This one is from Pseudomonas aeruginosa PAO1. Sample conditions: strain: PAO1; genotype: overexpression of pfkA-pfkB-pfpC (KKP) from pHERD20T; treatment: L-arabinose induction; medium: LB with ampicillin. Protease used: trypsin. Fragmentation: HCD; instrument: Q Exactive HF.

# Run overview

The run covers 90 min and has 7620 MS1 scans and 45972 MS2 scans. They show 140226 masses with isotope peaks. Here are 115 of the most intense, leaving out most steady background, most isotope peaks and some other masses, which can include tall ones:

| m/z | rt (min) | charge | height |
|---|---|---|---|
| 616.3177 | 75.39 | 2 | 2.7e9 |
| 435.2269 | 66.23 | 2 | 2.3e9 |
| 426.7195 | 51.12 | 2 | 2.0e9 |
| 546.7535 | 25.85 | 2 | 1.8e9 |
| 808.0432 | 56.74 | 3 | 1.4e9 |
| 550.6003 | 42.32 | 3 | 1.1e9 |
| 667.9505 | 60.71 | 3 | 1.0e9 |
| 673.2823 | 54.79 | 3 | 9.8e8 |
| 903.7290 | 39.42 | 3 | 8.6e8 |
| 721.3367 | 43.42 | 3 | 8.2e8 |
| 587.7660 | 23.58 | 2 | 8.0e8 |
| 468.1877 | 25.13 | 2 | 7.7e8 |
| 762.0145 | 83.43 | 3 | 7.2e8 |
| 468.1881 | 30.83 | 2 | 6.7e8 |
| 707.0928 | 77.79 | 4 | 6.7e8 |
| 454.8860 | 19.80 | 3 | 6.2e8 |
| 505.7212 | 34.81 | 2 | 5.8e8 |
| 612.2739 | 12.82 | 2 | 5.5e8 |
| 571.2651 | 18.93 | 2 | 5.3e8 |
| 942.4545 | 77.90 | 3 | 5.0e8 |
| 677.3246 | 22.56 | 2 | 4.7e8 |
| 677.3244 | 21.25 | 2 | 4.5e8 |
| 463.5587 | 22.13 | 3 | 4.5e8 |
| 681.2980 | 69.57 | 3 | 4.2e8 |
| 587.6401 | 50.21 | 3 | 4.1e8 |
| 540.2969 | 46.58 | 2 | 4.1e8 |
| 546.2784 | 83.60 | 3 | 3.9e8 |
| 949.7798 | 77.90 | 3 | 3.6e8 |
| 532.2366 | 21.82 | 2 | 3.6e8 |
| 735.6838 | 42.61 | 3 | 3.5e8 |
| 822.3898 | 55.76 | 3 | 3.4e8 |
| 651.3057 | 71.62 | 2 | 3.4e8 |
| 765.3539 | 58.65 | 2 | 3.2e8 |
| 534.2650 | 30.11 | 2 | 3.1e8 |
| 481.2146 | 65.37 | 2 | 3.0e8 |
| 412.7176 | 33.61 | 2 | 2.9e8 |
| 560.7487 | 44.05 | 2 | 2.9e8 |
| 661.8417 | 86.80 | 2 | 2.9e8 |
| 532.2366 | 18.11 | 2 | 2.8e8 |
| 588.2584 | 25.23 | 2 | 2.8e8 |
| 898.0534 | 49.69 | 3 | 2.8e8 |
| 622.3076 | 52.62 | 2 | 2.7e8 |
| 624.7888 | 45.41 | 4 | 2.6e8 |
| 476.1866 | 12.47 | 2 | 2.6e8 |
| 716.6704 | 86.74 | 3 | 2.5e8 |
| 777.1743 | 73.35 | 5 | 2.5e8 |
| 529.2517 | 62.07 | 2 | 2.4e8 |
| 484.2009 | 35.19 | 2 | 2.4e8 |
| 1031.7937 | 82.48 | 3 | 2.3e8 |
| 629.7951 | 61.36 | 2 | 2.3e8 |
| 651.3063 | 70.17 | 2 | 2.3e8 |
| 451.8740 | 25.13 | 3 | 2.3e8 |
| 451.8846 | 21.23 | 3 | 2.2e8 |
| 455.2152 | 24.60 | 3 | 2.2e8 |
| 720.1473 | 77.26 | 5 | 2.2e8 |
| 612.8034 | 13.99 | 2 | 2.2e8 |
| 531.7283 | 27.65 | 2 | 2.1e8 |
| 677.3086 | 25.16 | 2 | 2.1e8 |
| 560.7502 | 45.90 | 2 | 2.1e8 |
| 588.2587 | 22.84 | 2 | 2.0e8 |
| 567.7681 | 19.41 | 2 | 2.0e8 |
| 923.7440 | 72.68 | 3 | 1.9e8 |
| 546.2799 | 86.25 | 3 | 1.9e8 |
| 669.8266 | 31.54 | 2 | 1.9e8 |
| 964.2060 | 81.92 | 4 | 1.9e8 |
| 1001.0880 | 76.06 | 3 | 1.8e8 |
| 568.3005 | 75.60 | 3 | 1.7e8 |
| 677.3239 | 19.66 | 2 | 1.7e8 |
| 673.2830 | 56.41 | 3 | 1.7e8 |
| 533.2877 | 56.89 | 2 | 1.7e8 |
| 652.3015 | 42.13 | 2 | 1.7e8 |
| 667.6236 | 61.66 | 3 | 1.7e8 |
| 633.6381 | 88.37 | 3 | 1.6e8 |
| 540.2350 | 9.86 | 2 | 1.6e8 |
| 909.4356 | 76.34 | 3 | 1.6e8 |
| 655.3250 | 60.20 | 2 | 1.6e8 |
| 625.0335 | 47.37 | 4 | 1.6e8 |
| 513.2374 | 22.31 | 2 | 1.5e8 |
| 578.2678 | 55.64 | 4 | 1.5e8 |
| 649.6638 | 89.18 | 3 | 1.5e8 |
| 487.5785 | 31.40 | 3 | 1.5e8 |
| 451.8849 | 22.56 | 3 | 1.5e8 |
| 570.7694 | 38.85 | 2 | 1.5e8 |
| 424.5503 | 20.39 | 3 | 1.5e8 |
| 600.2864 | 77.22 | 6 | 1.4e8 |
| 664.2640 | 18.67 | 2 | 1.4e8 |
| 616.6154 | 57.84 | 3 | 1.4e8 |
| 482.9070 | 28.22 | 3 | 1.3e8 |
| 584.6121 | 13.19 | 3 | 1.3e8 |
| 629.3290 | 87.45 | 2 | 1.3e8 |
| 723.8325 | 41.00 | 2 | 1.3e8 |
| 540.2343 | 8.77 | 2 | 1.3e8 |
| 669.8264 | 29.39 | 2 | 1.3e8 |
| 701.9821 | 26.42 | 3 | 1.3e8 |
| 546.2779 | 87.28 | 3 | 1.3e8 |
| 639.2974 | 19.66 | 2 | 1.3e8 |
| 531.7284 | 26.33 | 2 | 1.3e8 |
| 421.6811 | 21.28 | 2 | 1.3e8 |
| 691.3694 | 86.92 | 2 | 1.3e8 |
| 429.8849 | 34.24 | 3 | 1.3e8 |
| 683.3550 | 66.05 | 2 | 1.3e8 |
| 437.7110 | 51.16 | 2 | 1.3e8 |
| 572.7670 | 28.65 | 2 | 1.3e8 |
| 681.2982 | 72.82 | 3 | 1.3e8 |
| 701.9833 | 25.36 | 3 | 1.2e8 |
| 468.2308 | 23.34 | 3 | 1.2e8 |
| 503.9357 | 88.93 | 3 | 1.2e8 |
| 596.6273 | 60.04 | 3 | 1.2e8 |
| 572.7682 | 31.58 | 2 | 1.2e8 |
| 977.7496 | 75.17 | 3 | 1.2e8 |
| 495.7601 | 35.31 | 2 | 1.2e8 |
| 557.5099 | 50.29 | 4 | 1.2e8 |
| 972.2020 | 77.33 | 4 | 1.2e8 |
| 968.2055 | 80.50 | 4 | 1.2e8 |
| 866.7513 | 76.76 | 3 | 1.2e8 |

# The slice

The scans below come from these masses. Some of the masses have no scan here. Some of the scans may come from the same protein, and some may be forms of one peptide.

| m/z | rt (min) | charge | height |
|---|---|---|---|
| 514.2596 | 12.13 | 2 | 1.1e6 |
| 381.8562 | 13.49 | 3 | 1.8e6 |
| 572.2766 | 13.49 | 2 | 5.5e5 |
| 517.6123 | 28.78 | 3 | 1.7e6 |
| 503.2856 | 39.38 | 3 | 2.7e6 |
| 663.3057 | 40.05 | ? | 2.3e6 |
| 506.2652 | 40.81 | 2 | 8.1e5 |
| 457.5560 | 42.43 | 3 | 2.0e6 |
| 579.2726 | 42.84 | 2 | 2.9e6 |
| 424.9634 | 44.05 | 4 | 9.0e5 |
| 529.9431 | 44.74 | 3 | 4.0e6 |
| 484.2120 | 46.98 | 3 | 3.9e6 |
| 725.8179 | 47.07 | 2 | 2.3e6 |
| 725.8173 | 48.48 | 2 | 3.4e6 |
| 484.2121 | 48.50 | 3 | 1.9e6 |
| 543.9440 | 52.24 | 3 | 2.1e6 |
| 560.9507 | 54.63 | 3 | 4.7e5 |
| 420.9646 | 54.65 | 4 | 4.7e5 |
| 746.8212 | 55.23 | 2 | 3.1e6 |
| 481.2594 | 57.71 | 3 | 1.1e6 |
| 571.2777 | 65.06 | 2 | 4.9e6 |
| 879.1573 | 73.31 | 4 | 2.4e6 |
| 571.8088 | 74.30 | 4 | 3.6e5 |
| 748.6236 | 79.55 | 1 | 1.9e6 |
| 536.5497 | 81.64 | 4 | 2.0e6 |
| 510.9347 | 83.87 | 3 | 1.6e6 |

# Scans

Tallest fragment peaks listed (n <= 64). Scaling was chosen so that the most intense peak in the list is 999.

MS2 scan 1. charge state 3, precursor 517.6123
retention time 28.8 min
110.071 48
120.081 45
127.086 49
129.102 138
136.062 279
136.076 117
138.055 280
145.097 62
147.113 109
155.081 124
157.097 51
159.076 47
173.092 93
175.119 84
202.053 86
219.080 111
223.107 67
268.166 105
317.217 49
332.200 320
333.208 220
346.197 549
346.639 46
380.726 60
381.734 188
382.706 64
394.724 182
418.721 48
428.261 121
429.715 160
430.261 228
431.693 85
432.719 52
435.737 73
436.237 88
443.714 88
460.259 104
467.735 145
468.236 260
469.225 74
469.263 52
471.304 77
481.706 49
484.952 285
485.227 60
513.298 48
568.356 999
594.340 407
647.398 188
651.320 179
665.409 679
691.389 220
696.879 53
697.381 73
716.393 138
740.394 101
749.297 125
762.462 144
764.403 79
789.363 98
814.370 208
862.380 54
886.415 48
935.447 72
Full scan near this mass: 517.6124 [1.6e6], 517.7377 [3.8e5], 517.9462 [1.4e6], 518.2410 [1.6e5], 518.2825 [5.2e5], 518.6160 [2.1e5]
Top hit: ASIRPS(+79.97)PPPPAKPR
Assignment confidence: secure, 99%
Peak labels: 568.356 = y(5); 665.409 = y(6); 346.197 = b(7)-H3PO4 2+; 594.340 = b(6)-H3PO4; 484.952 = precursor-H3PO4 3+; 430.261 = y(8) 2+; 333.208 = y(6) 2+; 691.389 = b(7)-H3PO4; 381.734 = y(7) 2+; 394.724 = b(8)-H3PO4 2+; 762.462 = y(7); 428.261 = b(4); 740.394 = y(13) 2+; 789.363 = b(7); 443.714 = b(8) 2+; 175.119 = y(1); 471.304 = y(4); 697.381 = y(12) 2+ iso1; 696.879 = y(12) 2+; 886.415 = b(8); 513.298 = y(10)-H3PO4 2+; 159.076 = b(2)

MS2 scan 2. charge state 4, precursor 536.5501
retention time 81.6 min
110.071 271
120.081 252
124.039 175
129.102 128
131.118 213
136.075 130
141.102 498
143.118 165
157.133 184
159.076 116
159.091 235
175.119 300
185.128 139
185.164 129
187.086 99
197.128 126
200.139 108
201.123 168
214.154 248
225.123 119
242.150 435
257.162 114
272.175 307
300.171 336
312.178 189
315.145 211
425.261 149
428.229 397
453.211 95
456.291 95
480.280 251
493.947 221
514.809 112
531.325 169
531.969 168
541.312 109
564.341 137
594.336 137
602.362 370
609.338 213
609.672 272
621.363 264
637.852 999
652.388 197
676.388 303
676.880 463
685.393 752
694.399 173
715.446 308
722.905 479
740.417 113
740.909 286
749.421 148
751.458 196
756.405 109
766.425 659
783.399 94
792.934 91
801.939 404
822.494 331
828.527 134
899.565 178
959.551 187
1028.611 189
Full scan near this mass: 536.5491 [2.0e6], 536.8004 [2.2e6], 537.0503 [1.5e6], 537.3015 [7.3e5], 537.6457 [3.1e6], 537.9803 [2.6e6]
Top hit: IWQIASGISDIHAVNIIHR
Assignment confidence: secure, 99%
Peak labels: 637.852 = y(11) 2+; 685.393 = y(12)-H2O 2+; 766.425 = y(14) 2+; 722.905 = y(13) 2+; 242.150 = int QI; 801.939 = y(15) 2+; 428.229 = b(3); 300.171 = b(2); 822.494 = y(7); 272.175 = a(2); 175.119 = y(1); 110.071 = immonium H; 480.280 = y(8) 2+; 214.154 = int QI-CO; 159.091 = immonium W; 315.145 = int WQ; 652.388 = y(5); 751.458 = y(6); 312.178 = y(2); 959.551 = y(8); 157.133 = int IA-CO; 694.399 = y(12) 2+; 201.123 = int IS; 425.261 = y(3); 185.128 = int IA; 594.336 = y(10) 2+; 159.076 = int AS; 541.312 = b(4); 756.405 = b(7); 453.211 = int SDIH; 792.934 = y(15)-H2O 2+

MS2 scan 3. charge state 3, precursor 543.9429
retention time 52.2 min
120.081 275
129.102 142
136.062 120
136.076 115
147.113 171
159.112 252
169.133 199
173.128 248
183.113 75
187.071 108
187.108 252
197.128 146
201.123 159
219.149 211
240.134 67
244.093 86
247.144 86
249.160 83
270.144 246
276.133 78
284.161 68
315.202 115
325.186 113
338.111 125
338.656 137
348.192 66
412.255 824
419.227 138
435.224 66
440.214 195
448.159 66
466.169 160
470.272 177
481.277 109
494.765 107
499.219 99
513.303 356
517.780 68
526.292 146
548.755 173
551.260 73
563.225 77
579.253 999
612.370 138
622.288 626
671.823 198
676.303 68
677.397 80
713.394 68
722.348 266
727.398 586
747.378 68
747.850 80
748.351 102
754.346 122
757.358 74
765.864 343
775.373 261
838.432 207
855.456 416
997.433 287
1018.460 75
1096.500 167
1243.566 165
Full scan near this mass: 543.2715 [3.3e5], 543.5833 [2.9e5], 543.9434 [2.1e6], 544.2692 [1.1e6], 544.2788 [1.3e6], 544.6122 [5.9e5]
Top hit: (+42.01)-S(+79.97)KQIPVQDVTPPAK
Assignment confidence: secure, 98%
Peak labels: 579.253 = b(4); 412.255 = y(4); 727.398 = y(7); 855.456 = y(8); 513.303 = y(5); 775.373 = b(6); 838.432 = y(8)-NH3; 169.133 = int PV-CO; 440.214 = int PVQD; 147.113 = y(1); 466.169 = b(3); 201.123 = y(2)-NH3; 197.128 = int PV; 526.292 = y(10) 2+; 129.102 = y(1)-H2O; 612.370 = y(6); 419.227 = y(8)-H2O 2+; 338.656 = b(5) 2+; 338.111 = b(2); 315.202 = y(3); 325.186 = int PVQ; 481.277 = b(4)-H3PO4; 244.093 = int QD; 677.397 = b(6)-H3PO4; 1018.460 = b(8); 757.358 = b(6)-H2O; 551.260 = a(4); 676.303 = b(5); 747.378 = a(6); 517.780 = y(10)-NH3 2+; 240.134 = b(2)-H3PO4; 448.159 = b(3)-H2O

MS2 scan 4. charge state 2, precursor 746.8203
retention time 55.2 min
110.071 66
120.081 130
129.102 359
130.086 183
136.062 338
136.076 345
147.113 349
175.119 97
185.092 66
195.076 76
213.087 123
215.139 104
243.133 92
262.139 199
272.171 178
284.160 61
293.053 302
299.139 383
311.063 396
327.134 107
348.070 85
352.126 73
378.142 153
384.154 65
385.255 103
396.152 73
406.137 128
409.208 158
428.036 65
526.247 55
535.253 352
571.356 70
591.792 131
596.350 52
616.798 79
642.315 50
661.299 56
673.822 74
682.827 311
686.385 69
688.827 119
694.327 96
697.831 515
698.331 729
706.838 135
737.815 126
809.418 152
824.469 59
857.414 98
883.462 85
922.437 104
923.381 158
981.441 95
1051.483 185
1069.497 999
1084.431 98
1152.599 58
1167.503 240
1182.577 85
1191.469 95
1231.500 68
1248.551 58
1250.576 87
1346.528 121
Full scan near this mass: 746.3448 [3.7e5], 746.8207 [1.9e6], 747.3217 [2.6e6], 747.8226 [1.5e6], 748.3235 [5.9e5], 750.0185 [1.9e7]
Top hit: (+42.01)-S(+79.97)TIPDRYEFDK
Assignment confidence: probable, 95%
Peak labels: 1069.497 = y(8); 698.331 = precursor-H3PO4 2+ iso1; 697.831 = precursor-H3PO4 2+; 311.063 = b(2); 129.102 = y(1)-H2O; 535.253 = y(8) 2+; 147.113 = y(1); 136.076 = immonium Y; 293.053 = b(2)-H2O; 262.139 = y(2); 1051.483 = y(8)-H2O; 130.086 = y(1)-NH3; 409.208 = y(3); 591.792 = y(9) 2+; 120.081 = immonium F; 406.137 = b(3)-H2O; 737.815 = precursor-H2O 2+; 213.087 = b(2)-H3PO4; 1346.528 = b(10); 215.139 = int TI; 1084.431 = b(8); 857.414 = y(6); 1182.577 = y(9); 396.152 = a(3); 1231.500 = b(9); 1248.551 = b(10)-H3PO4; 526.247 = y(8)-H2O 2+; 642.315 = y(10) 2+

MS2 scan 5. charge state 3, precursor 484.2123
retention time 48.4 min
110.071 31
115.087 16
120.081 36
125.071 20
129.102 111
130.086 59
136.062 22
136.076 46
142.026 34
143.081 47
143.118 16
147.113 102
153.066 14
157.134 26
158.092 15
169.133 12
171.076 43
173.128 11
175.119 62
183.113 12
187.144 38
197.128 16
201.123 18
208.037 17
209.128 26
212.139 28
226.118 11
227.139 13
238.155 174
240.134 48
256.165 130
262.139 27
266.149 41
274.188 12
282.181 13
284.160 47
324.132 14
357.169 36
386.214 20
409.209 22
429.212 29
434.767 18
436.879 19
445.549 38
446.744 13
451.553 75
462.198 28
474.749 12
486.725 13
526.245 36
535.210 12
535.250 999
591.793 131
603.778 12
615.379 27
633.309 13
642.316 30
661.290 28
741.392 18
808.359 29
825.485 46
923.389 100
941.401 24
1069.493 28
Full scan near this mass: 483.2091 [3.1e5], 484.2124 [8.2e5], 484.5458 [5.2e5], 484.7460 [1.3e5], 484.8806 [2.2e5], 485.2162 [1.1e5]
Against scan 4, the neutral mass is about 42.01 Da lighter. Shared peaks include that scan's y(1), y(2), y(3), y(8), y(8) 2+, y(9) 2+ and y(10) 2+.
Top hit: S(+79.97)TIPDRYEFDK
Assignment confidence: uncertain, 55%
Other possibilities: ST(+79.97)IPDRYEFDK [uncertain, 45%]
The peaks do not settle the modification site.
Peak labels under the best match: 535.250 = y(8) 2+; 591.793 = y(9) 2+; 129.102 = y(1)-H2O; 147.113 = y(1); 451.553 = precursor-H3PO4 3+; 130.086 = y(1)-NH3; 284.160 = b(3)-H3PO4; 136.076 = immonium Y; 171.076 = b(2)-H3PO4; 526.245 = y(8)-H2O 2+; 120.081 = immonium F; 357.169 = y(8) 3+; 642.316 = y(10) 2+; 808.359 = int PDRYEF; 429.212 = y(6) 2+; 661.290 = int PDRYE; 1069.493 = y(8); 262.139 = y(2); 409.209 = y(3); 486.725 = y(7) 2+; 633.309 = y(10)-H2O 2+; 603.778 = b(10)-H3PO4 2+

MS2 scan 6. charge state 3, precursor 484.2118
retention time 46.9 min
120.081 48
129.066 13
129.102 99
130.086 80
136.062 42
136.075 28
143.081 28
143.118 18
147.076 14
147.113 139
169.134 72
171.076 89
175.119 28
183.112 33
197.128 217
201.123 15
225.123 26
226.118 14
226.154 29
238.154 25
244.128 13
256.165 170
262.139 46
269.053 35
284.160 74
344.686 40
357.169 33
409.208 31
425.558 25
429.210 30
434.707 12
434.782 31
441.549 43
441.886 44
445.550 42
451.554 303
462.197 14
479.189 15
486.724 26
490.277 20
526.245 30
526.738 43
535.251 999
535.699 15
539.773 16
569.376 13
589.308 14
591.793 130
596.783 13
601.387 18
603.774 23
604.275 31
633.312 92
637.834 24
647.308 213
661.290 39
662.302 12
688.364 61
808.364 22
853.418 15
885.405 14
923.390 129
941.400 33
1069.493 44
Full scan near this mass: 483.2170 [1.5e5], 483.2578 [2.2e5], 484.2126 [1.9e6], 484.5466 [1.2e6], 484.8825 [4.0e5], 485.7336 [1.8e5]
Against scan 4, this peptide measures about 42.01 Da lighter. Shared peaks include scan 4's y(1), y(2), y(3), y(8), y(8) 2+ and y(9) 2+. Moved by the same mass: that scan's b(2) to 269.053.
Top hit: ST(+79.97)IPDRYEFDK
Assignment confidence: probable, 85%
Other possibilities: S(+79.97)TIPDRYEFDK [outside chance, 15%]
The peaks do not settle the modification site.
Peak labels under the best match: 535.251 = y(8) 2+; 451.554 = precursor-H3PO4 3+; 147.113 = y(1); 591.793 = y(9) 2+; 129.102 = y(1)-H2O; 633.312 = y(10)-H3PO4 2+; 171.076 = b(2)-H3PO4; 130.086 = y(1)-NH3; 284.160 = b(3)-H3PO4; 120.081 = immonium F; 262.139 = y(2); 1069.493 = y(8); 526.738 = y(8)-NH3 2+; 661.290 = int PDRYE; 269.053 = b(2); 357.169 = y(8) 3+; 604.275 = b(10)-H3PO4 2+ iso1; 409.208 = y(3); 526.245 = y(8)-H2O 2+; 429.210 = y(6) 2+; 136.075 = immonium Y; 486.724 = y(7) 2+; 603.774 = b(10)-H3PO4 2+; 808.364 = int PDRYEF; 479.189 = b(4); 244.128 = y(2)-H2O

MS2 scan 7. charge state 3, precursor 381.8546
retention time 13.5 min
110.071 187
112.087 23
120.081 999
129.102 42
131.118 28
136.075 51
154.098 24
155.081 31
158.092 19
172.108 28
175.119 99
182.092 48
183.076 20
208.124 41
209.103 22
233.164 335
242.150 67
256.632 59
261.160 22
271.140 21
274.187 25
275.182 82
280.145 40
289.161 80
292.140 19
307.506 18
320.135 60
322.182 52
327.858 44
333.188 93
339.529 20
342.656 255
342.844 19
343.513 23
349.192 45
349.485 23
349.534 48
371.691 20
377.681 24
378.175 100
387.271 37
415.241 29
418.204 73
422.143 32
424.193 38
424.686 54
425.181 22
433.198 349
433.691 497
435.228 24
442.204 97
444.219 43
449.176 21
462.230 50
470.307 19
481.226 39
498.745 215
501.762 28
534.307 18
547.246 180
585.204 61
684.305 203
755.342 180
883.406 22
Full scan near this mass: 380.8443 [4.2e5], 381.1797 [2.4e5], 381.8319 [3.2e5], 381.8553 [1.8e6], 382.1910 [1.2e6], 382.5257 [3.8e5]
Top hit: FIQAHEENR
Assignment confidence: secure, 99%
Peak labels: 120.081 = immonium F; 433.691 = y(7)-NH3 2+; 433.198 = y(7)-H2O 2+; 233.164 = a(2); 342.656 = y(5) 2+; 498.745 = y(8) 2+; 684.305 = y(5); 110.071 = immonium H; 547.246 = y(4); 755.342 = y(6); 378.175 = y(6) 2+; 175.119 = y(1); 442.204 = y(7) 2+; 289.161 = y(2); 418.204 = y(3); 242.150 = int IQ; 112.087 = immonium R-NH3; 261.160 = b(2); 209.103 = int AH; 883.406 = y(7); 158.092 = y(1)-NH3

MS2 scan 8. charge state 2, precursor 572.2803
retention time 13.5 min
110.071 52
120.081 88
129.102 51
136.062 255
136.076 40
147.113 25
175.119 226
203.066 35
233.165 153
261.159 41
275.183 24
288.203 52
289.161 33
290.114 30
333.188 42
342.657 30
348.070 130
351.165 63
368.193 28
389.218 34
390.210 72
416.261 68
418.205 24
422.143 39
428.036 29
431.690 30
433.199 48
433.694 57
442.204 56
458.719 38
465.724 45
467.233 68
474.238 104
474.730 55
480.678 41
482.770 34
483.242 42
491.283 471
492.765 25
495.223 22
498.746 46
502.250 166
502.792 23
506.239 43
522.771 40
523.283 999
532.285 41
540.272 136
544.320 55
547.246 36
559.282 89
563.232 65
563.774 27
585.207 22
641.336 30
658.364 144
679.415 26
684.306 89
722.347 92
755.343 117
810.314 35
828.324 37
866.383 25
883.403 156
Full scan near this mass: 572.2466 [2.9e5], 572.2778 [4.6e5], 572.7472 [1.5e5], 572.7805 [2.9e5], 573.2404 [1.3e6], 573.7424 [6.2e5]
The same neutral mass as scan 7, in a different charge state and at about the same time. Recurring here: scan 7's y(3), y(4), y(5), y(5) 2+, y(6), y(7), y(7) 2+ and y(8) 2+.
Top hit: FIQAHEENR
Assignment confidence: secure, 99%
Peak labels: 175.119 = y(1); 883.403 = y(7); 233.165 = a(2); 755.343 = y(6); 684.306 = y(5); 120.081 = immonium F; 433.694 = y(7)-NH3 2+; 442.204 = y(7) 2+; 110.071 = immonium H; 433.199 = y(7)-H2O 2+; 498.746 = y(8) 2+; 261.159 = b(2); 547.246 = y(4); 389.218 = b(3); 289.161 = y(2); 342.657 = y(5) 2+; 866.383 = y(7)-NH3; 418.205 = y(3)

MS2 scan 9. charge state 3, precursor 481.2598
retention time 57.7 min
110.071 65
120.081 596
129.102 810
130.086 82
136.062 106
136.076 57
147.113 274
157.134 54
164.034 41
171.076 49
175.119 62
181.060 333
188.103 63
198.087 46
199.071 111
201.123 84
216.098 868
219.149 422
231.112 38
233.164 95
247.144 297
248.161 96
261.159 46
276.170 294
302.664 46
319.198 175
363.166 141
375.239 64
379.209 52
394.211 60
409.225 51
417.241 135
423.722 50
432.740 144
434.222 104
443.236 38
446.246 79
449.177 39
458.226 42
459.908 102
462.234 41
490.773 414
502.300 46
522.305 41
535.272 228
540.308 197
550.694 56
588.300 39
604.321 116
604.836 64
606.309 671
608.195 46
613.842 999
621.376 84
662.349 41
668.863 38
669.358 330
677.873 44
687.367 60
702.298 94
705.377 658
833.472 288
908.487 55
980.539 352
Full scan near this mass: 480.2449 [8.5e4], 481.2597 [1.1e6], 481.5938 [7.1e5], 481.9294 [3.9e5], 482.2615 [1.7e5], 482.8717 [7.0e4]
Top hit: SQFVFKVATDATK
Assignment confidence: secure, 99%
Peak labels: 613.842 = y(11) 2+; 216.098 = b(2); 129.102 = y(1)-H2O; 606.309 = y(6); 705.377 = y(7); 120.081 = immonium F; 219.149 = int FV-CO; 490.773 = y(9) 2+; 980.539 = y(9); 669.358 = y(12)-NH3 2+; 247.144 = int FV; 276.170 = int FK; 833.472 = y(8); 147.113 = y(1); 535.272 = y(5); 540.308 = y(10) 2+; 319.198 = y(3); 363.166 = b(3); 417.241 = y(8) 2+; 199.071 = b(2)-NH3; 434.222 = y(4); 248.161 = y(2); 130.086 = y(1)-NH3; 604.836 = y(11)-H2O 2+; 375.239 = int VFK; 188.103 = a(2); 394.211 = int FVF; 687.367 = y(7)-H2O; 198.087 = b(2)-H2O; 677.873 = y(12) 2+; 522.305 = int FVFK; 462.234 = b(4); 588.300 = y(6)-H2O; 668.863 = y(12)-H2O 2+

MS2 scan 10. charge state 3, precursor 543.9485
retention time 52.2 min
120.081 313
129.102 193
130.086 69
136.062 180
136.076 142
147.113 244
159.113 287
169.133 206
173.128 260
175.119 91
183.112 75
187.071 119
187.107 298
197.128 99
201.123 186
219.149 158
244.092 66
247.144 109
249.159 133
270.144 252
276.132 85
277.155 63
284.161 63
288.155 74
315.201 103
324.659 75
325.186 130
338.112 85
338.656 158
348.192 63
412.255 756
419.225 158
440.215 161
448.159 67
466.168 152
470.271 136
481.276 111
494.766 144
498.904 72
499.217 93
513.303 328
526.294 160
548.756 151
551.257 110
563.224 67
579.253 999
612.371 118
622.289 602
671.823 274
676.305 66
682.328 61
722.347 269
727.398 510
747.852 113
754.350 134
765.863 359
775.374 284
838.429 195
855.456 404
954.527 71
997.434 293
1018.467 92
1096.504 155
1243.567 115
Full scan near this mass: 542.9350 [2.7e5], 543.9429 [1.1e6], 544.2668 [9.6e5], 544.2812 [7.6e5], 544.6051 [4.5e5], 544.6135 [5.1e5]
Same precursor as scan 3 and at about the same time. Recurring here: scan 3's y(1), y(3), y(4), y(5), y(6), y(7), y(8) and y(10) 2+.
Top hit: (+42.01)-S(+79.97)KQIPVQDVTPPAK
Assignment confidence: secure, 98%
Peak labels: 579.253 = b(4); 412.255 = y(4); 727.398 = y(7); 855.456 = y(8); 513.303 = y(5); 775.374 = b(6); 147.113 = y(1); 169.133 = int PV-CO; 838.429 = y(8)-NH3; 129.102 = y(1)-H2O; 201.123 = y(2)-NH3; 440.215 = int PVQD; 526.294 = y(10) 2+; 338.656 = b(5) 2+; 419.225 = y(8)-H2O 2+; 466.168 = b(3); 325.186 = int PVQ; 612.371 = y(6); 481.276 = b(4)-H3PO4; 551.257 = a(4); 315.201 = y(3); 197.128 = int PV; 1018.467 = b(8); 338.112 = b(2); 954.527 = y(9); 130.086 = y(1)-NH3; 448.159 = b(3)-H2O; 676.305 = b(5); 244.092 = int QD

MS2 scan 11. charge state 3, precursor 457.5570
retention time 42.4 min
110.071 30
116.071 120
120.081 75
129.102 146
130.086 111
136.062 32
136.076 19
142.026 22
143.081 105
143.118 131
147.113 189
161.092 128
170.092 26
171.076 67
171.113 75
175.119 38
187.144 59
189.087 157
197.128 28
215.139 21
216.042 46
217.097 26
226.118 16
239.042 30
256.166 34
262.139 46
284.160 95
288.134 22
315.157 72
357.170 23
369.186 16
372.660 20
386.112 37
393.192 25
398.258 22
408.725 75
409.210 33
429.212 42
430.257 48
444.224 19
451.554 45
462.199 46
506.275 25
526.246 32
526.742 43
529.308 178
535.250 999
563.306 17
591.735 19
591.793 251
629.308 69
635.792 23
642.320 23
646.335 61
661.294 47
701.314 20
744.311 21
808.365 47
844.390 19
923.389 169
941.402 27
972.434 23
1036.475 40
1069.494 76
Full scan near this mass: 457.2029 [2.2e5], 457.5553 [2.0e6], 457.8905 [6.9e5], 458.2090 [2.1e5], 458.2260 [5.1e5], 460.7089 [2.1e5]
Relative to scan 6, the neutral mass is about 79.96 Da lighter. Shared peaks include that scan's y(1), y(2), y(3), y(6) 2+, y(8), y(8) 2+, y(8) 3+ and y(9) 2+. Moved by the same mass: scan 6's b(2) to 189.087.
Top hit: STIPDRYEFDK
Assignment confidence: secure, 99%
Peak labels: 535.250 = y(8) 2+; 591.793 = y(9) 2+; 147.113 = y(1); 189.087 = b(2); 129.102 = y(1)-H2O; 161.092 = a(2); 130.086 = y(1)-NH3; 284.160 = b(3)-H2O; 1069.494 = y(8); 120.081 = immonium F; 171.076 = b(2)-H2O; 187.144 = int TI-CO; 661.294 = int PDRYE; 808.365 = int PDRYEF; 262.139 = y(2); 451.554 = precursor-H2O 3+; 526.742 = y(8)-NH3 2+; 429.212 = y(6) 2+; 409.210 = y(3); 526.246 = y(8)-H2O 2+; 197.128 = int TI-H2O; 972.434 = y(7); 357.170 = y(8) 3+; 642.320 = y(10) 2+; 215.139 = int TI; 701.314 = y(5); 136.076 = immonium Y; 369.186 = int PDR

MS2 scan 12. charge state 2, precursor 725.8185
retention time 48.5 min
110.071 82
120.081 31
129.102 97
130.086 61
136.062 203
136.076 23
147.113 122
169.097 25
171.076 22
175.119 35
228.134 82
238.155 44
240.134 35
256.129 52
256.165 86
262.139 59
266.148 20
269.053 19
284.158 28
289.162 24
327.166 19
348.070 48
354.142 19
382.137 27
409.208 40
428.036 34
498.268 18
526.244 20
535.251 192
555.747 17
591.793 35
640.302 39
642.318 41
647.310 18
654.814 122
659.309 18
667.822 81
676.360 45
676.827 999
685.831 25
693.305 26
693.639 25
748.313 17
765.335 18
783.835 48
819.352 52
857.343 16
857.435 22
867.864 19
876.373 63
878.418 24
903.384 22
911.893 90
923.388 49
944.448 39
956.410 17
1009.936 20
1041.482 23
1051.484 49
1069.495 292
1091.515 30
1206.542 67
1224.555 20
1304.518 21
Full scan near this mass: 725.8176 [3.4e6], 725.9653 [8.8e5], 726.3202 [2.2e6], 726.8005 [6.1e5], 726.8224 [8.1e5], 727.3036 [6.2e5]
Same neutral mass as scan 6, in a different charge state, but 2 min later. A modification may sit on another residue here, which would move the fragments between the two sites. The peaks in common include that scan's b(2), y(1), y(2), y(3), y(8), y(8) 2+ and y(9) 2+.
Top hit: S(+79.97)TIPDRYEFDK
Assignment confidence: probable, 90%
Other possibilities: ST(+79.97)IPDRYEFDK [outside chance, 5%]
The peaks do not settle the modification site.
Peak labels under the best match: 676.827 = precursor-H3PO4 2+; 1069.495 = y(8); 535.251 = y(8) 2+; 147.113 = y(1); 129.102 = y(1)-H2O; 1206.542 = b(10)-H3PO4; 130.086 = y(1)-NH3; 262.139 = y(2); 1051.484 = y(8)-H2O; 642.318 = y(10) 2+; 409.208 = y(3); 944.448 = b(8)-H3PO4; 591.793 = y(9) 2+; 120.081 = immonium F; 1091.515 = b(9)-H3PO4; 284.158 = b(3)-H3PO4; 382.137 = b(3); 136.076 = immonium Y; 171.076 = b(2)-H3PO4; 1304.518 = b(10); 526.244 = y(8)-H2O 2+; 269.053 = b(2); 354.142 = a(3)

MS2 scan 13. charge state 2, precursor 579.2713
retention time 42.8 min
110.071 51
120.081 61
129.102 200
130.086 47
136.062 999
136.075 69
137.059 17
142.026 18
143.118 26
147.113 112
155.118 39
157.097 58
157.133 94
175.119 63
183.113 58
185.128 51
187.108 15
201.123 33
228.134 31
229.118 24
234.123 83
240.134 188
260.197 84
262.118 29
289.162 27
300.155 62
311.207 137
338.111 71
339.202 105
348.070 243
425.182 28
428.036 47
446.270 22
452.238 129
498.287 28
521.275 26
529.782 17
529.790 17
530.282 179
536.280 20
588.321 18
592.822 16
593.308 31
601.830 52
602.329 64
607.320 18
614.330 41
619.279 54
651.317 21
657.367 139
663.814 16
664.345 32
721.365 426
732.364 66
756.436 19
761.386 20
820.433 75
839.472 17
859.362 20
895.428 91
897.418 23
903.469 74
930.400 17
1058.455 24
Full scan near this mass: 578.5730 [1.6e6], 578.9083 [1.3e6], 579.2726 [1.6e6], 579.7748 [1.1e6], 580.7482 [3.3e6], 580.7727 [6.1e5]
Top hit: GVT(+79.97)VGAM(+15.99)TGLR
Assignment confidence: secure, 99%
Peak labels: 721.365 = y(7); 129.102 = a(2); 240.134 = b(3)-H3PO4; 530.282 = precursor-H3PO4 2+; 657.367 = y(7)-CH4SO; 452.238 = y(9)-H3PO4 2+; 339.202 = b(4)-H3PO4; 820.433 = y(8); 903.469 = y(9)-H3PO4; 338.111 = b(3); 175.119 = y(1); 157.097 = b(2); 664.345 = y(6); 593.308 = y(5); 228.134 = int VGA; 446.270 = y(4); 756.436 = y(8)-CH4SO

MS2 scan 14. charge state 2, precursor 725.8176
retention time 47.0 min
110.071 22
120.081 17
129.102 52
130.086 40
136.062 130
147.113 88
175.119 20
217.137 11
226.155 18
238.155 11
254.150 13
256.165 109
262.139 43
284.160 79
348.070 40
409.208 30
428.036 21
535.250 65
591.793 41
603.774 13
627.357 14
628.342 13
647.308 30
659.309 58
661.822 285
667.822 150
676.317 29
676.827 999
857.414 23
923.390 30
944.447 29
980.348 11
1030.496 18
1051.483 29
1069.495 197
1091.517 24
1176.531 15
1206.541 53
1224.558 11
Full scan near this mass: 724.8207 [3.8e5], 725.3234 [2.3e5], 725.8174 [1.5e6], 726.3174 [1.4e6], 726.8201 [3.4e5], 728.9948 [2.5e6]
Same precursor as scan 12, but 2 min earlier. Shared peaks include that scan's y(1), y(2), y(3), y(8), y(8) 2+ and y(9) 2+.
Top hit: S(+79.97)TIPDRYEFDK
Assignment confidence: uncertain, 60%
Other possibilities: ST(+79.97)IPDRYEFDK [outside chance, 35%]
The peaks do not settle the modification site.
Peak labels under the best match: 676.827 = precursor-H3PO4 2+; 1069.495 = y(8); 147.113 = y(1); 284.160 = b(3)-H3PO4; 535.250 = y(8) 2+; 1206.541 = b(10)-H3PO4; 129.102 = y(1)-H2O; 262.139 = y(2); 591.793 = y(9) 2+; 130.086 = y(1)-NH3; 409.208 = y(3); 944.447 = b(8)-H3PO4; 1051.483 = y(8)-H2O; 1091.517 = b(9)-H3PO4; 857.414 = y(6); 120.081 = immonium F; 603.774 = b(10)-H3PO4 2+

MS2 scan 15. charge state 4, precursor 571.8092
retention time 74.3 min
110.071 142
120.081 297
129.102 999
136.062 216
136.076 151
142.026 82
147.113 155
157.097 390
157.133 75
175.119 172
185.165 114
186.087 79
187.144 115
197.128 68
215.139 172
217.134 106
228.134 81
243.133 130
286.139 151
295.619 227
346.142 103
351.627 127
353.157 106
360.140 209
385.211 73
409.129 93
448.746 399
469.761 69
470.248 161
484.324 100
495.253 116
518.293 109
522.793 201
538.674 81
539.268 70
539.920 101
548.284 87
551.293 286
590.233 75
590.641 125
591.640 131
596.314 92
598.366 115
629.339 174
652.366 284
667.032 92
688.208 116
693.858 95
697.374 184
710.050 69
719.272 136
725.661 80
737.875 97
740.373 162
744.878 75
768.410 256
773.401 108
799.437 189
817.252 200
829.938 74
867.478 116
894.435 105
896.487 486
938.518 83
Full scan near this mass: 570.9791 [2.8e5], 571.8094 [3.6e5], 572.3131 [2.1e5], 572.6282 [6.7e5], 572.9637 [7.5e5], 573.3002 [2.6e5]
Top hit: GVELVQLAHGNDLAVANIHASR
Assignment confidence: secure, 99%
Peak labels: 129.102 = a(2); 157.097 = b(2); 551.293 = b(11)-NH3 2+; 768.410 = y(7); 697.374 = y(6); 629.339 = y(18) 3+; 175.119 = y(1); 470.248 = y(4); 286.139 = b(3); 110.071 = immonium H; 867.478 = y(8); 773.401 = y(15) 2+; 737.875 = y(14) 2+; 596.314 = y(17) 3+; 667.032 = y(19) 3+; 938.518 = y(9); 829.938 = y(16) 2+; 710.050 = y(20) 3+; 469.761 = y(9) 2+

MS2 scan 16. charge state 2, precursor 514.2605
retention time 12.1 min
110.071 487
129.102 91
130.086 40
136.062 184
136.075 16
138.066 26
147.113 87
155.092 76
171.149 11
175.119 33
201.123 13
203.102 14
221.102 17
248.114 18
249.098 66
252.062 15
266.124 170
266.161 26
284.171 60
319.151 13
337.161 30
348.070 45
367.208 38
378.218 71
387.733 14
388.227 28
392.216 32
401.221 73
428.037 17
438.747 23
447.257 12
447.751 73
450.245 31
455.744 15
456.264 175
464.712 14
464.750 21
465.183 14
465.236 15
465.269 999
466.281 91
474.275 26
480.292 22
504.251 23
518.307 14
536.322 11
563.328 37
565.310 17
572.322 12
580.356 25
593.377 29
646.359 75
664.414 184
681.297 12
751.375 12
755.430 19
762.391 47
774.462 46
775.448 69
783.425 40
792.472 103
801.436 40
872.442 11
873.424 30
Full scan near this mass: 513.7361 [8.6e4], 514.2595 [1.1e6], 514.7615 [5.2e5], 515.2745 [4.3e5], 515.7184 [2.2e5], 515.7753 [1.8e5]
Top hit: HQALIT(+79.97)HK
Assignment confidence: secure, 99%
Peak labels: 465.269 = precursor-H3PO4 2+; 110.071 = immonium H; 664.414 = y(6)-H3PO4; 266.124 = b(2); 792.472 = y(7)-H3PO4; 129.102 = y(1)-H2O; 147.113 = y(1); 249.098 = b(2)-NH3; 284.171 = y(2); 762.391 = y(6); 130.086 = y(1)-NH3; 783.425 = b(7)-H3PO4; 367.208 = y(3)-H3PO4; 563.328 = b(5); 392.216 = b(7)-H3PO4 2+; 450.245 = b(4); 337.161 = b(3); 873.424 = y(7)-NH3; 593.377 = y(5)-H3PO4; 266.161 = y(2)-H2O; 480.292 = y(4)-H3PO4; 248.114 = b(2)-H2O; 465.183 = y(3); 319.151 = b(3)-H2O; 872.442 = y(7)-H2O

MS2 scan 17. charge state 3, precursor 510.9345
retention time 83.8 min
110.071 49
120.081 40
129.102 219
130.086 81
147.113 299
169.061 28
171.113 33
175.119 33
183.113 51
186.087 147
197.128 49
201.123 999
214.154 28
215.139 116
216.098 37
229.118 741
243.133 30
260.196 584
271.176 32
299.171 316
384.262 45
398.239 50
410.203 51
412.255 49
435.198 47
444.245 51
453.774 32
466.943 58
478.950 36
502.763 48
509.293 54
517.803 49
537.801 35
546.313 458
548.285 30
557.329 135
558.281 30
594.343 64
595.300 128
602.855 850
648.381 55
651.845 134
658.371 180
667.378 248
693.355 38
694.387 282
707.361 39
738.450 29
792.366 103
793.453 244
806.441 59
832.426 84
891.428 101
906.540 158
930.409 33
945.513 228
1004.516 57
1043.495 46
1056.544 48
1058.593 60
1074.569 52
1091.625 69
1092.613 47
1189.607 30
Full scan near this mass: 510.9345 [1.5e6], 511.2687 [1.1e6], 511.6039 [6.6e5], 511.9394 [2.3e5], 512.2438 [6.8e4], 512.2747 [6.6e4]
Top hit: VELGQIVHLS(+79.97)DLK
Assignment confidence: secure, 99%
Peak labels: 201.123 = a(2); 602.855 = y(11)-H3PO4 2+; 229.118 = b(2); 260.196 = y(2); 546.313 = y(10)-H3PO4 2+; 299.171 = int LGQ; 147.113 = y(1); 694.387 = y(6)-H3PO4; 667.378 = y(12)-H3PO4 2+; 793.453 = y(7)-H3PO4; 129.102 = y(1)-H2O; 906.540 = y(8)-H3PO4; 186.087 = int GQ; 557.329 = y(5)-H3PO4; 651.845 = y(11) 2+; 595.300 = y(10) 2+; 215.139 = int EL-CO; 792.366 = y(6); 891.428 = y(7); 130.086 = y(1)-NH3; 1091.625 = y(10)-H3PO4; 1058.593 = b(10)-H3PO4; 1004.516 = y(8); 444.245 = y(4)-H3PO4; 398.239 = int GQIV; 412.255 = int LGQI; 517.803 = y(9)-H3PO4 2+; 110.071 = immonium H; 502.763 = y(8) 2+; 707.361 = y(12)-H2O 2+; 171.113 = int LG; 453.774 = y(8)-H3PO4 2+; 243.133 = int EL; 1189.607 = y(10); 558.281 = y(9)-NH3 2+

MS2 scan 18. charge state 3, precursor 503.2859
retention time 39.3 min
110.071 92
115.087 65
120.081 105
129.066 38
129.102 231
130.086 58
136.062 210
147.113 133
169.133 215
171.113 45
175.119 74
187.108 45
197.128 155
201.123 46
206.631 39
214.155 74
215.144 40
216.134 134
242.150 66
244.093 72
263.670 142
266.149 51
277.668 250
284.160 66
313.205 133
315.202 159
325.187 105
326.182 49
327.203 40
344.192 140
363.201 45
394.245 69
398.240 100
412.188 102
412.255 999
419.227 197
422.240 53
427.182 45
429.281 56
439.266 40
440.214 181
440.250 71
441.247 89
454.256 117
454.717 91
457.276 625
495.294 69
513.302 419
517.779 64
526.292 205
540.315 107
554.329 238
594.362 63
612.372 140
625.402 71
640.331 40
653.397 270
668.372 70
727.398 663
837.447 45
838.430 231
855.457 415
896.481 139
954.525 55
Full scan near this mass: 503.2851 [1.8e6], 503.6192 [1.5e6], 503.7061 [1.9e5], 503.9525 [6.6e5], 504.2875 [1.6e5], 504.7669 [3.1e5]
Relative to scan 3, the neutral mass is about 121.97 Da lighter. Recurring here: scan 3's y(1), y(3), y(4), y(5), y(6), y(7), y(8) and y(10) 2+. Shifted by that mass, divided by the ion's charge: scan 3's b(2) to 216.134, b(3) to 344.192, b(4) to 457.276, b(5) to 554.329, b(5) 2+ to 277.668.
Top hit: SKQIPVQDVTPPAK
Assignment confidence: secure, 99%
Peak labels: 412.255 = y(4); 727.398 = y(7); 457.276 = b(4); 513.302 = y(5); 855.457 = y(8); 653.397 = b(6); 277.668 = b(5) 2+; 554.329 = b(5); 129.102 = y(1)-H2O; 838.430 = y(8)-NH3; 169.133 = int PV-CO; 526.292 = y(10) 2+; 419.227 = y(8)-H2O 2+; 440.214 = int PVQD; 315.202 = y(3); 197.128 = int PV; 344.192 = b(3); 612.372 = y(6); 896.481 = b(8); 216.134 = b(2); 147.113 = y(1); 325.187 = int PVQ; 214.155 = int QI-CO; 244.093 = int QD; 625.402 = a(6); 440.250 = b(4)-NH3; 394.245 = y(4)-H2O; 495.294 = y(5)-H2O; 242.150 = int QI; 517.779 = y(10)-NH3 2+; 594.362 = y(6)-H2O; 130.086 = y(1)-NH3; 429.281 = a(4); 954.525 = y(9); 266.149 = int PPA; 326.182 = b(3)-H2O; 201.123 = y(2)-NH3; 837.447 = y(8)-H2O; 439.266 = b(4)-H2O; 327.203 = b(6) 2+; 640.331 = int PVQDVT; 206.631 = y(4) 2+

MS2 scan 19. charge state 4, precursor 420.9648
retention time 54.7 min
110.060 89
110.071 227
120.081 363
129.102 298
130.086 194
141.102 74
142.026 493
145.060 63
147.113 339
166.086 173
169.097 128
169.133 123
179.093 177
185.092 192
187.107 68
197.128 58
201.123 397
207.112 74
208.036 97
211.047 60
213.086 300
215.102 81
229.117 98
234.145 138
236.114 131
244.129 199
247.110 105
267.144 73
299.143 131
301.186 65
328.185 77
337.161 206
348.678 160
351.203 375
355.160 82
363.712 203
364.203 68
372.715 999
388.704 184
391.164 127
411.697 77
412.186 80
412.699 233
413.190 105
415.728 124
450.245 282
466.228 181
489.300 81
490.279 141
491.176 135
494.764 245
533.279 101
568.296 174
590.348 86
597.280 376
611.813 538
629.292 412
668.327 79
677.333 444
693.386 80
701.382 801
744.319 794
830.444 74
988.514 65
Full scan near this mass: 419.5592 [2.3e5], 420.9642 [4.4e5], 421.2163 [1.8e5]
Top hit: VDLMSFSAHKTYGPK
Assignment confidence: secure, 99%
Peak labels: 611.813 = y(11) 2+; 677.333 = y(12) 2+; 120.081 = immonium F; 147.113 = y(1); 129.102 = y(1)-H2O; 494.764 = y(9) 2+; 110.071 = immonium H; 130.086 = y(1)-NH3; 568.296 = y(10) 2+; 415.728 = y(7) 2+; 215.102 = b(2); 693.386 = y(6); 668.327 = y(12)-H2O 2+; 328.185 = b(3); 830.444 = y(7); 187.107 = a(2); 988.514 = y(9); 301.186 = y(3)

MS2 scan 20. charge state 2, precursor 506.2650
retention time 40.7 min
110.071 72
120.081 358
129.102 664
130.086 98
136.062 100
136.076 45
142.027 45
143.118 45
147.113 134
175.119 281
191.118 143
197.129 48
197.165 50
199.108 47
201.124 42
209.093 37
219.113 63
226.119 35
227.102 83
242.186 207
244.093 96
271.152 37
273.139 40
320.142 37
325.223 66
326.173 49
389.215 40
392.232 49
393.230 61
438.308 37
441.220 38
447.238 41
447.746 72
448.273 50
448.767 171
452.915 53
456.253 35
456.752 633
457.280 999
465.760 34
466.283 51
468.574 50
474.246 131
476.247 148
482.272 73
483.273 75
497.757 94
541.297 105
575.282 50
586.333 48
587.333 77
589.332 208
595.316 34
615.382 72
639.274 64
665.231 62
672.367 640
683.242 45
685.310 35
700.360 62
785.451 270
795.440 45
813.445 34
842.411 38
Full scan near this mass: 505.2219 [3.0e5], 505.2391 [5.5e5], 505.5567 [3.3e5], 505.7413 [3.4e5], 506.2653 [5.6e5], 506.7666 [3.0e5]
Top hit: KIT(+79.97)LSVDR
Assignment confidence: secure, 98%
Peak labels: 457.280 = precursor-H3PO4 2+; 672.367 = y(6)-H3PO4; 175.119 = y(1); 785.451 = y(7)-H3PO4; 589.332 = y(5); 242.186 = b(2); 476.247 = y(4); 497.757 = precursor-NH3 2+; 325.223 = b(3)-H3PO4; 393.230 = y(7)-H3PO4 2+; 389.215 = y(3); 438.308 = b(4)-H3PO4

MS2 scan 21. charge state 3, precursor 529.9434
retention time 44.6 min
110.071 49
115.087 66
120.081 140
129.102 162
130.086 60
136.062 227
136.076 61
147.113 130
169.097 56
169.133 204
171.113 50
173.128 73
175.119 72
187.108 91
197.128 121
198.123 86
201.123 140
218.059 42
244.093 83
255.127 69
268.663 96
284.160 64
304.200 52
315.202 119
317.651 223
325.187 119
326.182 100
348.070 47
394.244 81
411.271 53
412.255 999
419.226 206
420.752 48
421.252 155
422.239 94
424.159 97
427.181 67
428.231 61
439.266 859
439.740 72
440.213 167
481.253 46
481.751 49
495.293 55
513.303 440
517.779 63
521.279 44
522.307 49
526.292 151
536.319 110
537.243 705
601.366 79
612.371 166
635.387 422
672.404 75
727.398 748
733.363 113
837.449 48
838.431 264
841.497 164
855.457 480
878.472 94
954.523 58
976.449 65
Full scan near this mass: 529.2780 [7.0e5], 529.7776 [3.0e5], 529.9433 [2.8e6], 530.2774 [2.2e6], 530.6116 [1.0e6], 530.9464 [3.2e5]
Relative to scan 3, the neutral mass is about 42.00 Da lighter. Recurring here: scan 3's y(1), y(3), y(4), y(5), y(6), y(7), y(8) and y(10) 2+. Shifted by that mass, divided by the ion's charge: scan 3's b(4) to 537.243, b(5) 2+ to 317.651, b(6) to 733.363, b(8) to 976.449.
Top hit: S(+79.97)KQIPVQDVTPPAK
Assignment confidence: secure, 99%
Peak labels: 412.255 = y(4); 439.266 = b(4)-H3PO4; 727.398 = y(7); 537.243 = b(4); 855.457 = y(8); 513.303 = y(5); 635.387 = b(6)-H3PO4; 838.431 = y(8)-NH3; 317.651 = b(5) 2+; 419.226 = y(8)-H2O 2+; 169.133 = int PV-CO; 440.213 = int PVQD; 612.371 = y(6); 129.102 = y(1)-H2O; 526.292 = y(10) 2+; 201.123 = y(2)-NH3; 147.113 = y(1); 197.128 = int PV; 325.187 = int PVQ; 315.202 = y(3); 733.363 = b(6); 536.319 = b(5)-H3PO4; 326.182 = b(3)-H3PO4; 424.159 = b(3); 268.663 = b(5)-H3PO4 2+; 878.472 = b(8)-H3PO4; 198.123 = b(2)-H3PO4; 244.093 = int QD; 394.244 = y(4)-H2O; 439.740 = b(8)-H3PO4 2+; 976.449 = b(8); 517.779 = y(10)-NH3 2+; 428.231 = y(8) 2+; 130.086 = y(1)-NH3; 954.523 = y(9); 169.097 = int PA; 495.293 = y(5)-H2O; 837.449 = y(8)-H2O

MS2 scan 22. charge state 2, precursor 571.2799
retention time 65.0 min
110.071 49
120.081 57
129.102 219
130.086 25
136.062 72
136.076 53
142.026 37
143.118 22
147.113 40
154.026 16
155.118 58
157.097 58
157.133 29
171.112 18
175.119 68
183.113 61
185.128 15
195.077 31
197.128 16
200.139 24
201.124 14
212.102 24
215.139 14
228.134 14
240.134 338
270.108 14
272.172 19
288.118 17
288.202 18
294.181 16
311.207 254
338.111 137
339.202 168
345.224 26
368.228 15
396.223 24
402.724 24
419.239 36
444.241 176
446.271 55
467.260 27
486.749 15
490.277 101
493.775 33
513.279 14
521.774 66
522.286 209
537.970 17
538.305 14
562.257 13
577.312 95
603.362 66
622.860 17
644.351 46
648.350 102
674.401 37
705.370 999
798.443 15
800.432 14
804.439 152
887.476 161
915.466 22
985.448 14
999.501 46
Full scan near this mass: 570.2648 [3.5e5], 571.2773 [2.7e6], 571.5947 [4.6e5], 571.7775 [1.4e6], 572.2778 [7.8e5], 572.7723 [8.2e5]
Compared with scan 13, the neutral mass is about 15.98 Da lighter. Shared peaks include scan 13's b(2), b(3), y(1) and y(4). Moved by the same mass: scan 13's y(5) to 577.312, y(6) to 648.350, y(7) to 705.370, y(8) to 804.439.
Top hit: GVT(+79.97)VGAMTGLR
Assignment confidence: secure, 99%
Peak labels: 705.370 = y(7); 240.134 = b(3)-H3PO4; 129.102 = a(2); 522.286 = precursor-H3PO4 2+; 444.241 = y(9)-H3PO4 2+; 339.202 = b(4)-H3PO4; 887.476 = y(9)-H3PO4; 804.439 = y(8); 338.111 = b(3); 648.350 = y(6); 577.312 = y(5); 175.119 = y(1); 157.097 = b(2); 446.271 = y(4); 493.775 = y(10)-H3PO4 2+; 467.260 = b(6)-H3PO4; 345.224 = y(3); 402.724 = y(8) 2+; 396.223 = b(5)-H3PO4; 143.118 = int GL-CO; 288.202 = y(2); 171.112 = int GL; 228.134 = int VGA; 985.448 = y(9)

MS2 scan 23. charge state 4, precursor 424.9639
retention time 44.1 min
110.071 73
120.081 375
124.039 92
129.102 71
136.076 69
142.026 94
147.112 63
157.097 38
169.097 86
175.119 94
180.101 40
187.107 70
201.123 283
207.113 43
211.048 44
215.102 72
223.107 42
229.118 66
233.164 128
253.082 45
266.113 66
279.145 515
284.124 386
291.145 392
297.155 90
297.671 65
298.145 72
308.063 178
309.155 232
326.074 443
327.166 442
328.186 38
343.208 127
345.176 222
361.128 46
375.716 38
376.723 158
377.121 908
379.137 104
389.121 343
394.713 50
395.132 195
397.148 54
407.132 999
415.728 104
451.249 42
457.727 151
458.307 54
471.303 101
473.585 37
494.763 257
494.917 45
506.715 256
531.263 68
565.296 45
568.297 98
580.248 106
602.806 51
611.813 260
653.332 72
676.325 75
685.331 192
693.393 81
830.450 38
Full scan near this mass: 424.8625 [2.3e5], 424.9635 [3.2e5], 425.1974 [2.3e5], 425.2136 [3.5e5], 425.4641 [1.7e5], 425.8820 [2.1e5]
Relative to scan 19, the neutral mass is about 16.00 Da heavier. The peaks in common include scan 19's b(3), y(1), y(6), y(7), y(7) 2+, y(9) 2+, y(10) 2+ and y(11) 2+. Moved by the same mass, divided by the ion's charge: scan 19's y(12) 2+ to 685.331.
Top hit: VDLM(+15.99)SFSAHKTYGPK
Assignment confidence: secure, 99%
Peak labels: 120.081 = immonium F; 611.813 = y(11) 2+; 494.763 = y(9) 2+; 685.331 = y(12) 2+; 415.728 = y(7) 2+; 568.297 = y(10) 2+; 693.393 = y(6); 676.325 = y(12)-H2O 2+; 110.071 = immonium H; 653.332 = y(12)-CH4SO 2+; 215.102 = b(2); 129.102 = y(1)-H2O; 187.107 = a(2); 136.076 = immonium Y; 147.112 = y(1); 602.806 = y(11)-H2O 2+; 565.296 = y(5); 494.917 = y(13) 3+; 451.249 = y(8) 2+; 328.186 = b(3); 830.450 = y(7)

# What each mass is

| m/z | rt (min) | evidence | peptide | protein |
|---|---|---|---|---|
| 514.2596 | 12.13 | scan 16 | HQALIT(+79.97)HK | Protein kinase domain-containing protein (C6JW53) |
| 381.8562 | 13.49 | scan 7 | FIQAHEENR | Protein kinase domain-containing protein (C6JW53) |
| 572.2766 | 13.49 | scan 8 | FIQAHEENR | Protein kinase domain-containing protein (C6JW53) |
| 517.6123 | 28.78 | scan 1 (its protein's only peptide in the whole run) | ASIRPS(+79.97)PPPPAKPR | wspC (rests on one peptide) |
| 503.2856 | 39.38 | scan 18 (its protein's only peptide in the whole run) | SKQIPVQDVTPPAK | Probable ferredoxin (Q9I3G6) (rests on one peptide) |
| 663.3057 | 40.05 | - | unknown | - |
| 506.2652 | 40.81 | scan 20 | KIT(+79.97)LSVDR | Protein kinase domain-containing protein (C6JW53) |
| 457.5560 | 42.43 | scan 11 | STIPDRYEFDK | Protein kinase domain-containing protein (C6JW53) |
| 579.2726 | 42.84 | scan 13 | GVT(+79.97)VGAM(+15.99)TGLR | rplJ |
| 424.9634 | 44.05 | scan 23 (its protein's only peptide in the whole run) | VDLM(+15.99)SFSAHKTYGPK | iscS (rests on one peptide) |
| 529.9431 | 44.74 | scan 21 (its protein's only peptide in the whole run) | S(+79.97)KQIPVQDVTPPAK | Probable ferredoxin (Q9I3G6) (rests on one peptide) |
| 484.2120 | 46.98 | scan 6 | ST(+79.97)IPDRYEFDK (site uncertain) | Protein kinase domain-containing protein (C6JW53) |
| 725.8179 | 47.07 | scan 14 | S(+79.97)TIPDRYEFDK (site uncertain) | Protein kinase domain-containing protein (C6JW53) |
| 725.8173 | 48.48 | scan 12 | S(+79.97)TIPDRYEFDK (site uncertain) | Protein kinase domain-containing protein (C6JW53) |
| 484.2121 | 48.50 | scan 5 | S(+79.97)TIPDRYEFDK (site uncertain) | Protein kinase domain-containing protein (C6JW53) |
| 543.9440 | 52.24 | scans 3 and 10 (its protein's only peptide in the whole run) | (+42.01)-S(+79.97)KQIPVQDVTPPAK | Probable ferredoxin (Q9I3G6) (rests on one peptide) |
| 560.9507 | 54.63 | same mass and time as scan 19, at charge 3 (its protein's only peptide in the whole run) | VDLMSFSAHKTYGPK | iscS (rests on one peptide) |
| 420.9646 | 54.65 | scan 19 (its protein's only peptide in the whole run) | VDLMSFSAHKTYGPK | iscS (rests on one peptide) |
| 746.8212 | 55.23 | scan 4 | (+42.01)-S(+79.97)TIPDRYEFDK | Protein kinase domain-containing protein (C6JW53) |
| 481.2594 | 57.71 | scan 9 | SQFVFKVATDATK | rplW |
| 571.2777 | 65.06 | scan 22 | GVT(+79.97)VGAMTGLR | rplJ |
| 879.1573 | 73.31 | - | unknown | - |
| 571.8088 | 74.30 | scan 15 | GVELVQLAHGNDLAVANIHASR | rplY |
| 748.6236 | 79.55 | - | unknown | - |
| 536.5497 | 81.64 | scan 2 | IWQIASGISDIHAVNIIHR | Protein kinase domain-containing protein (C6JW53) |
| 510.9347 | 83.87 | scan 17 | VELGQIVHLS(+79.97)DLK | rplY |

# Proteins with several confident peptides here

- Scans 2, 4, 5, 6, 7, 8, 11, 12, 14, 16 and 20: 5 peptides of Protein kinase domain-containing protein (PA4673.15, C6JW53). These scans cover residues 2-12, 37-45, 104-122, 256-263 and 275-282 of its 349 residues.
- Scans 15 and 17: 2 peptides of Large ribosomal subunit protein bL25 (rplY, Q9HVC4). These scans cover residues 154-166 and 170-191 of its 204 residues.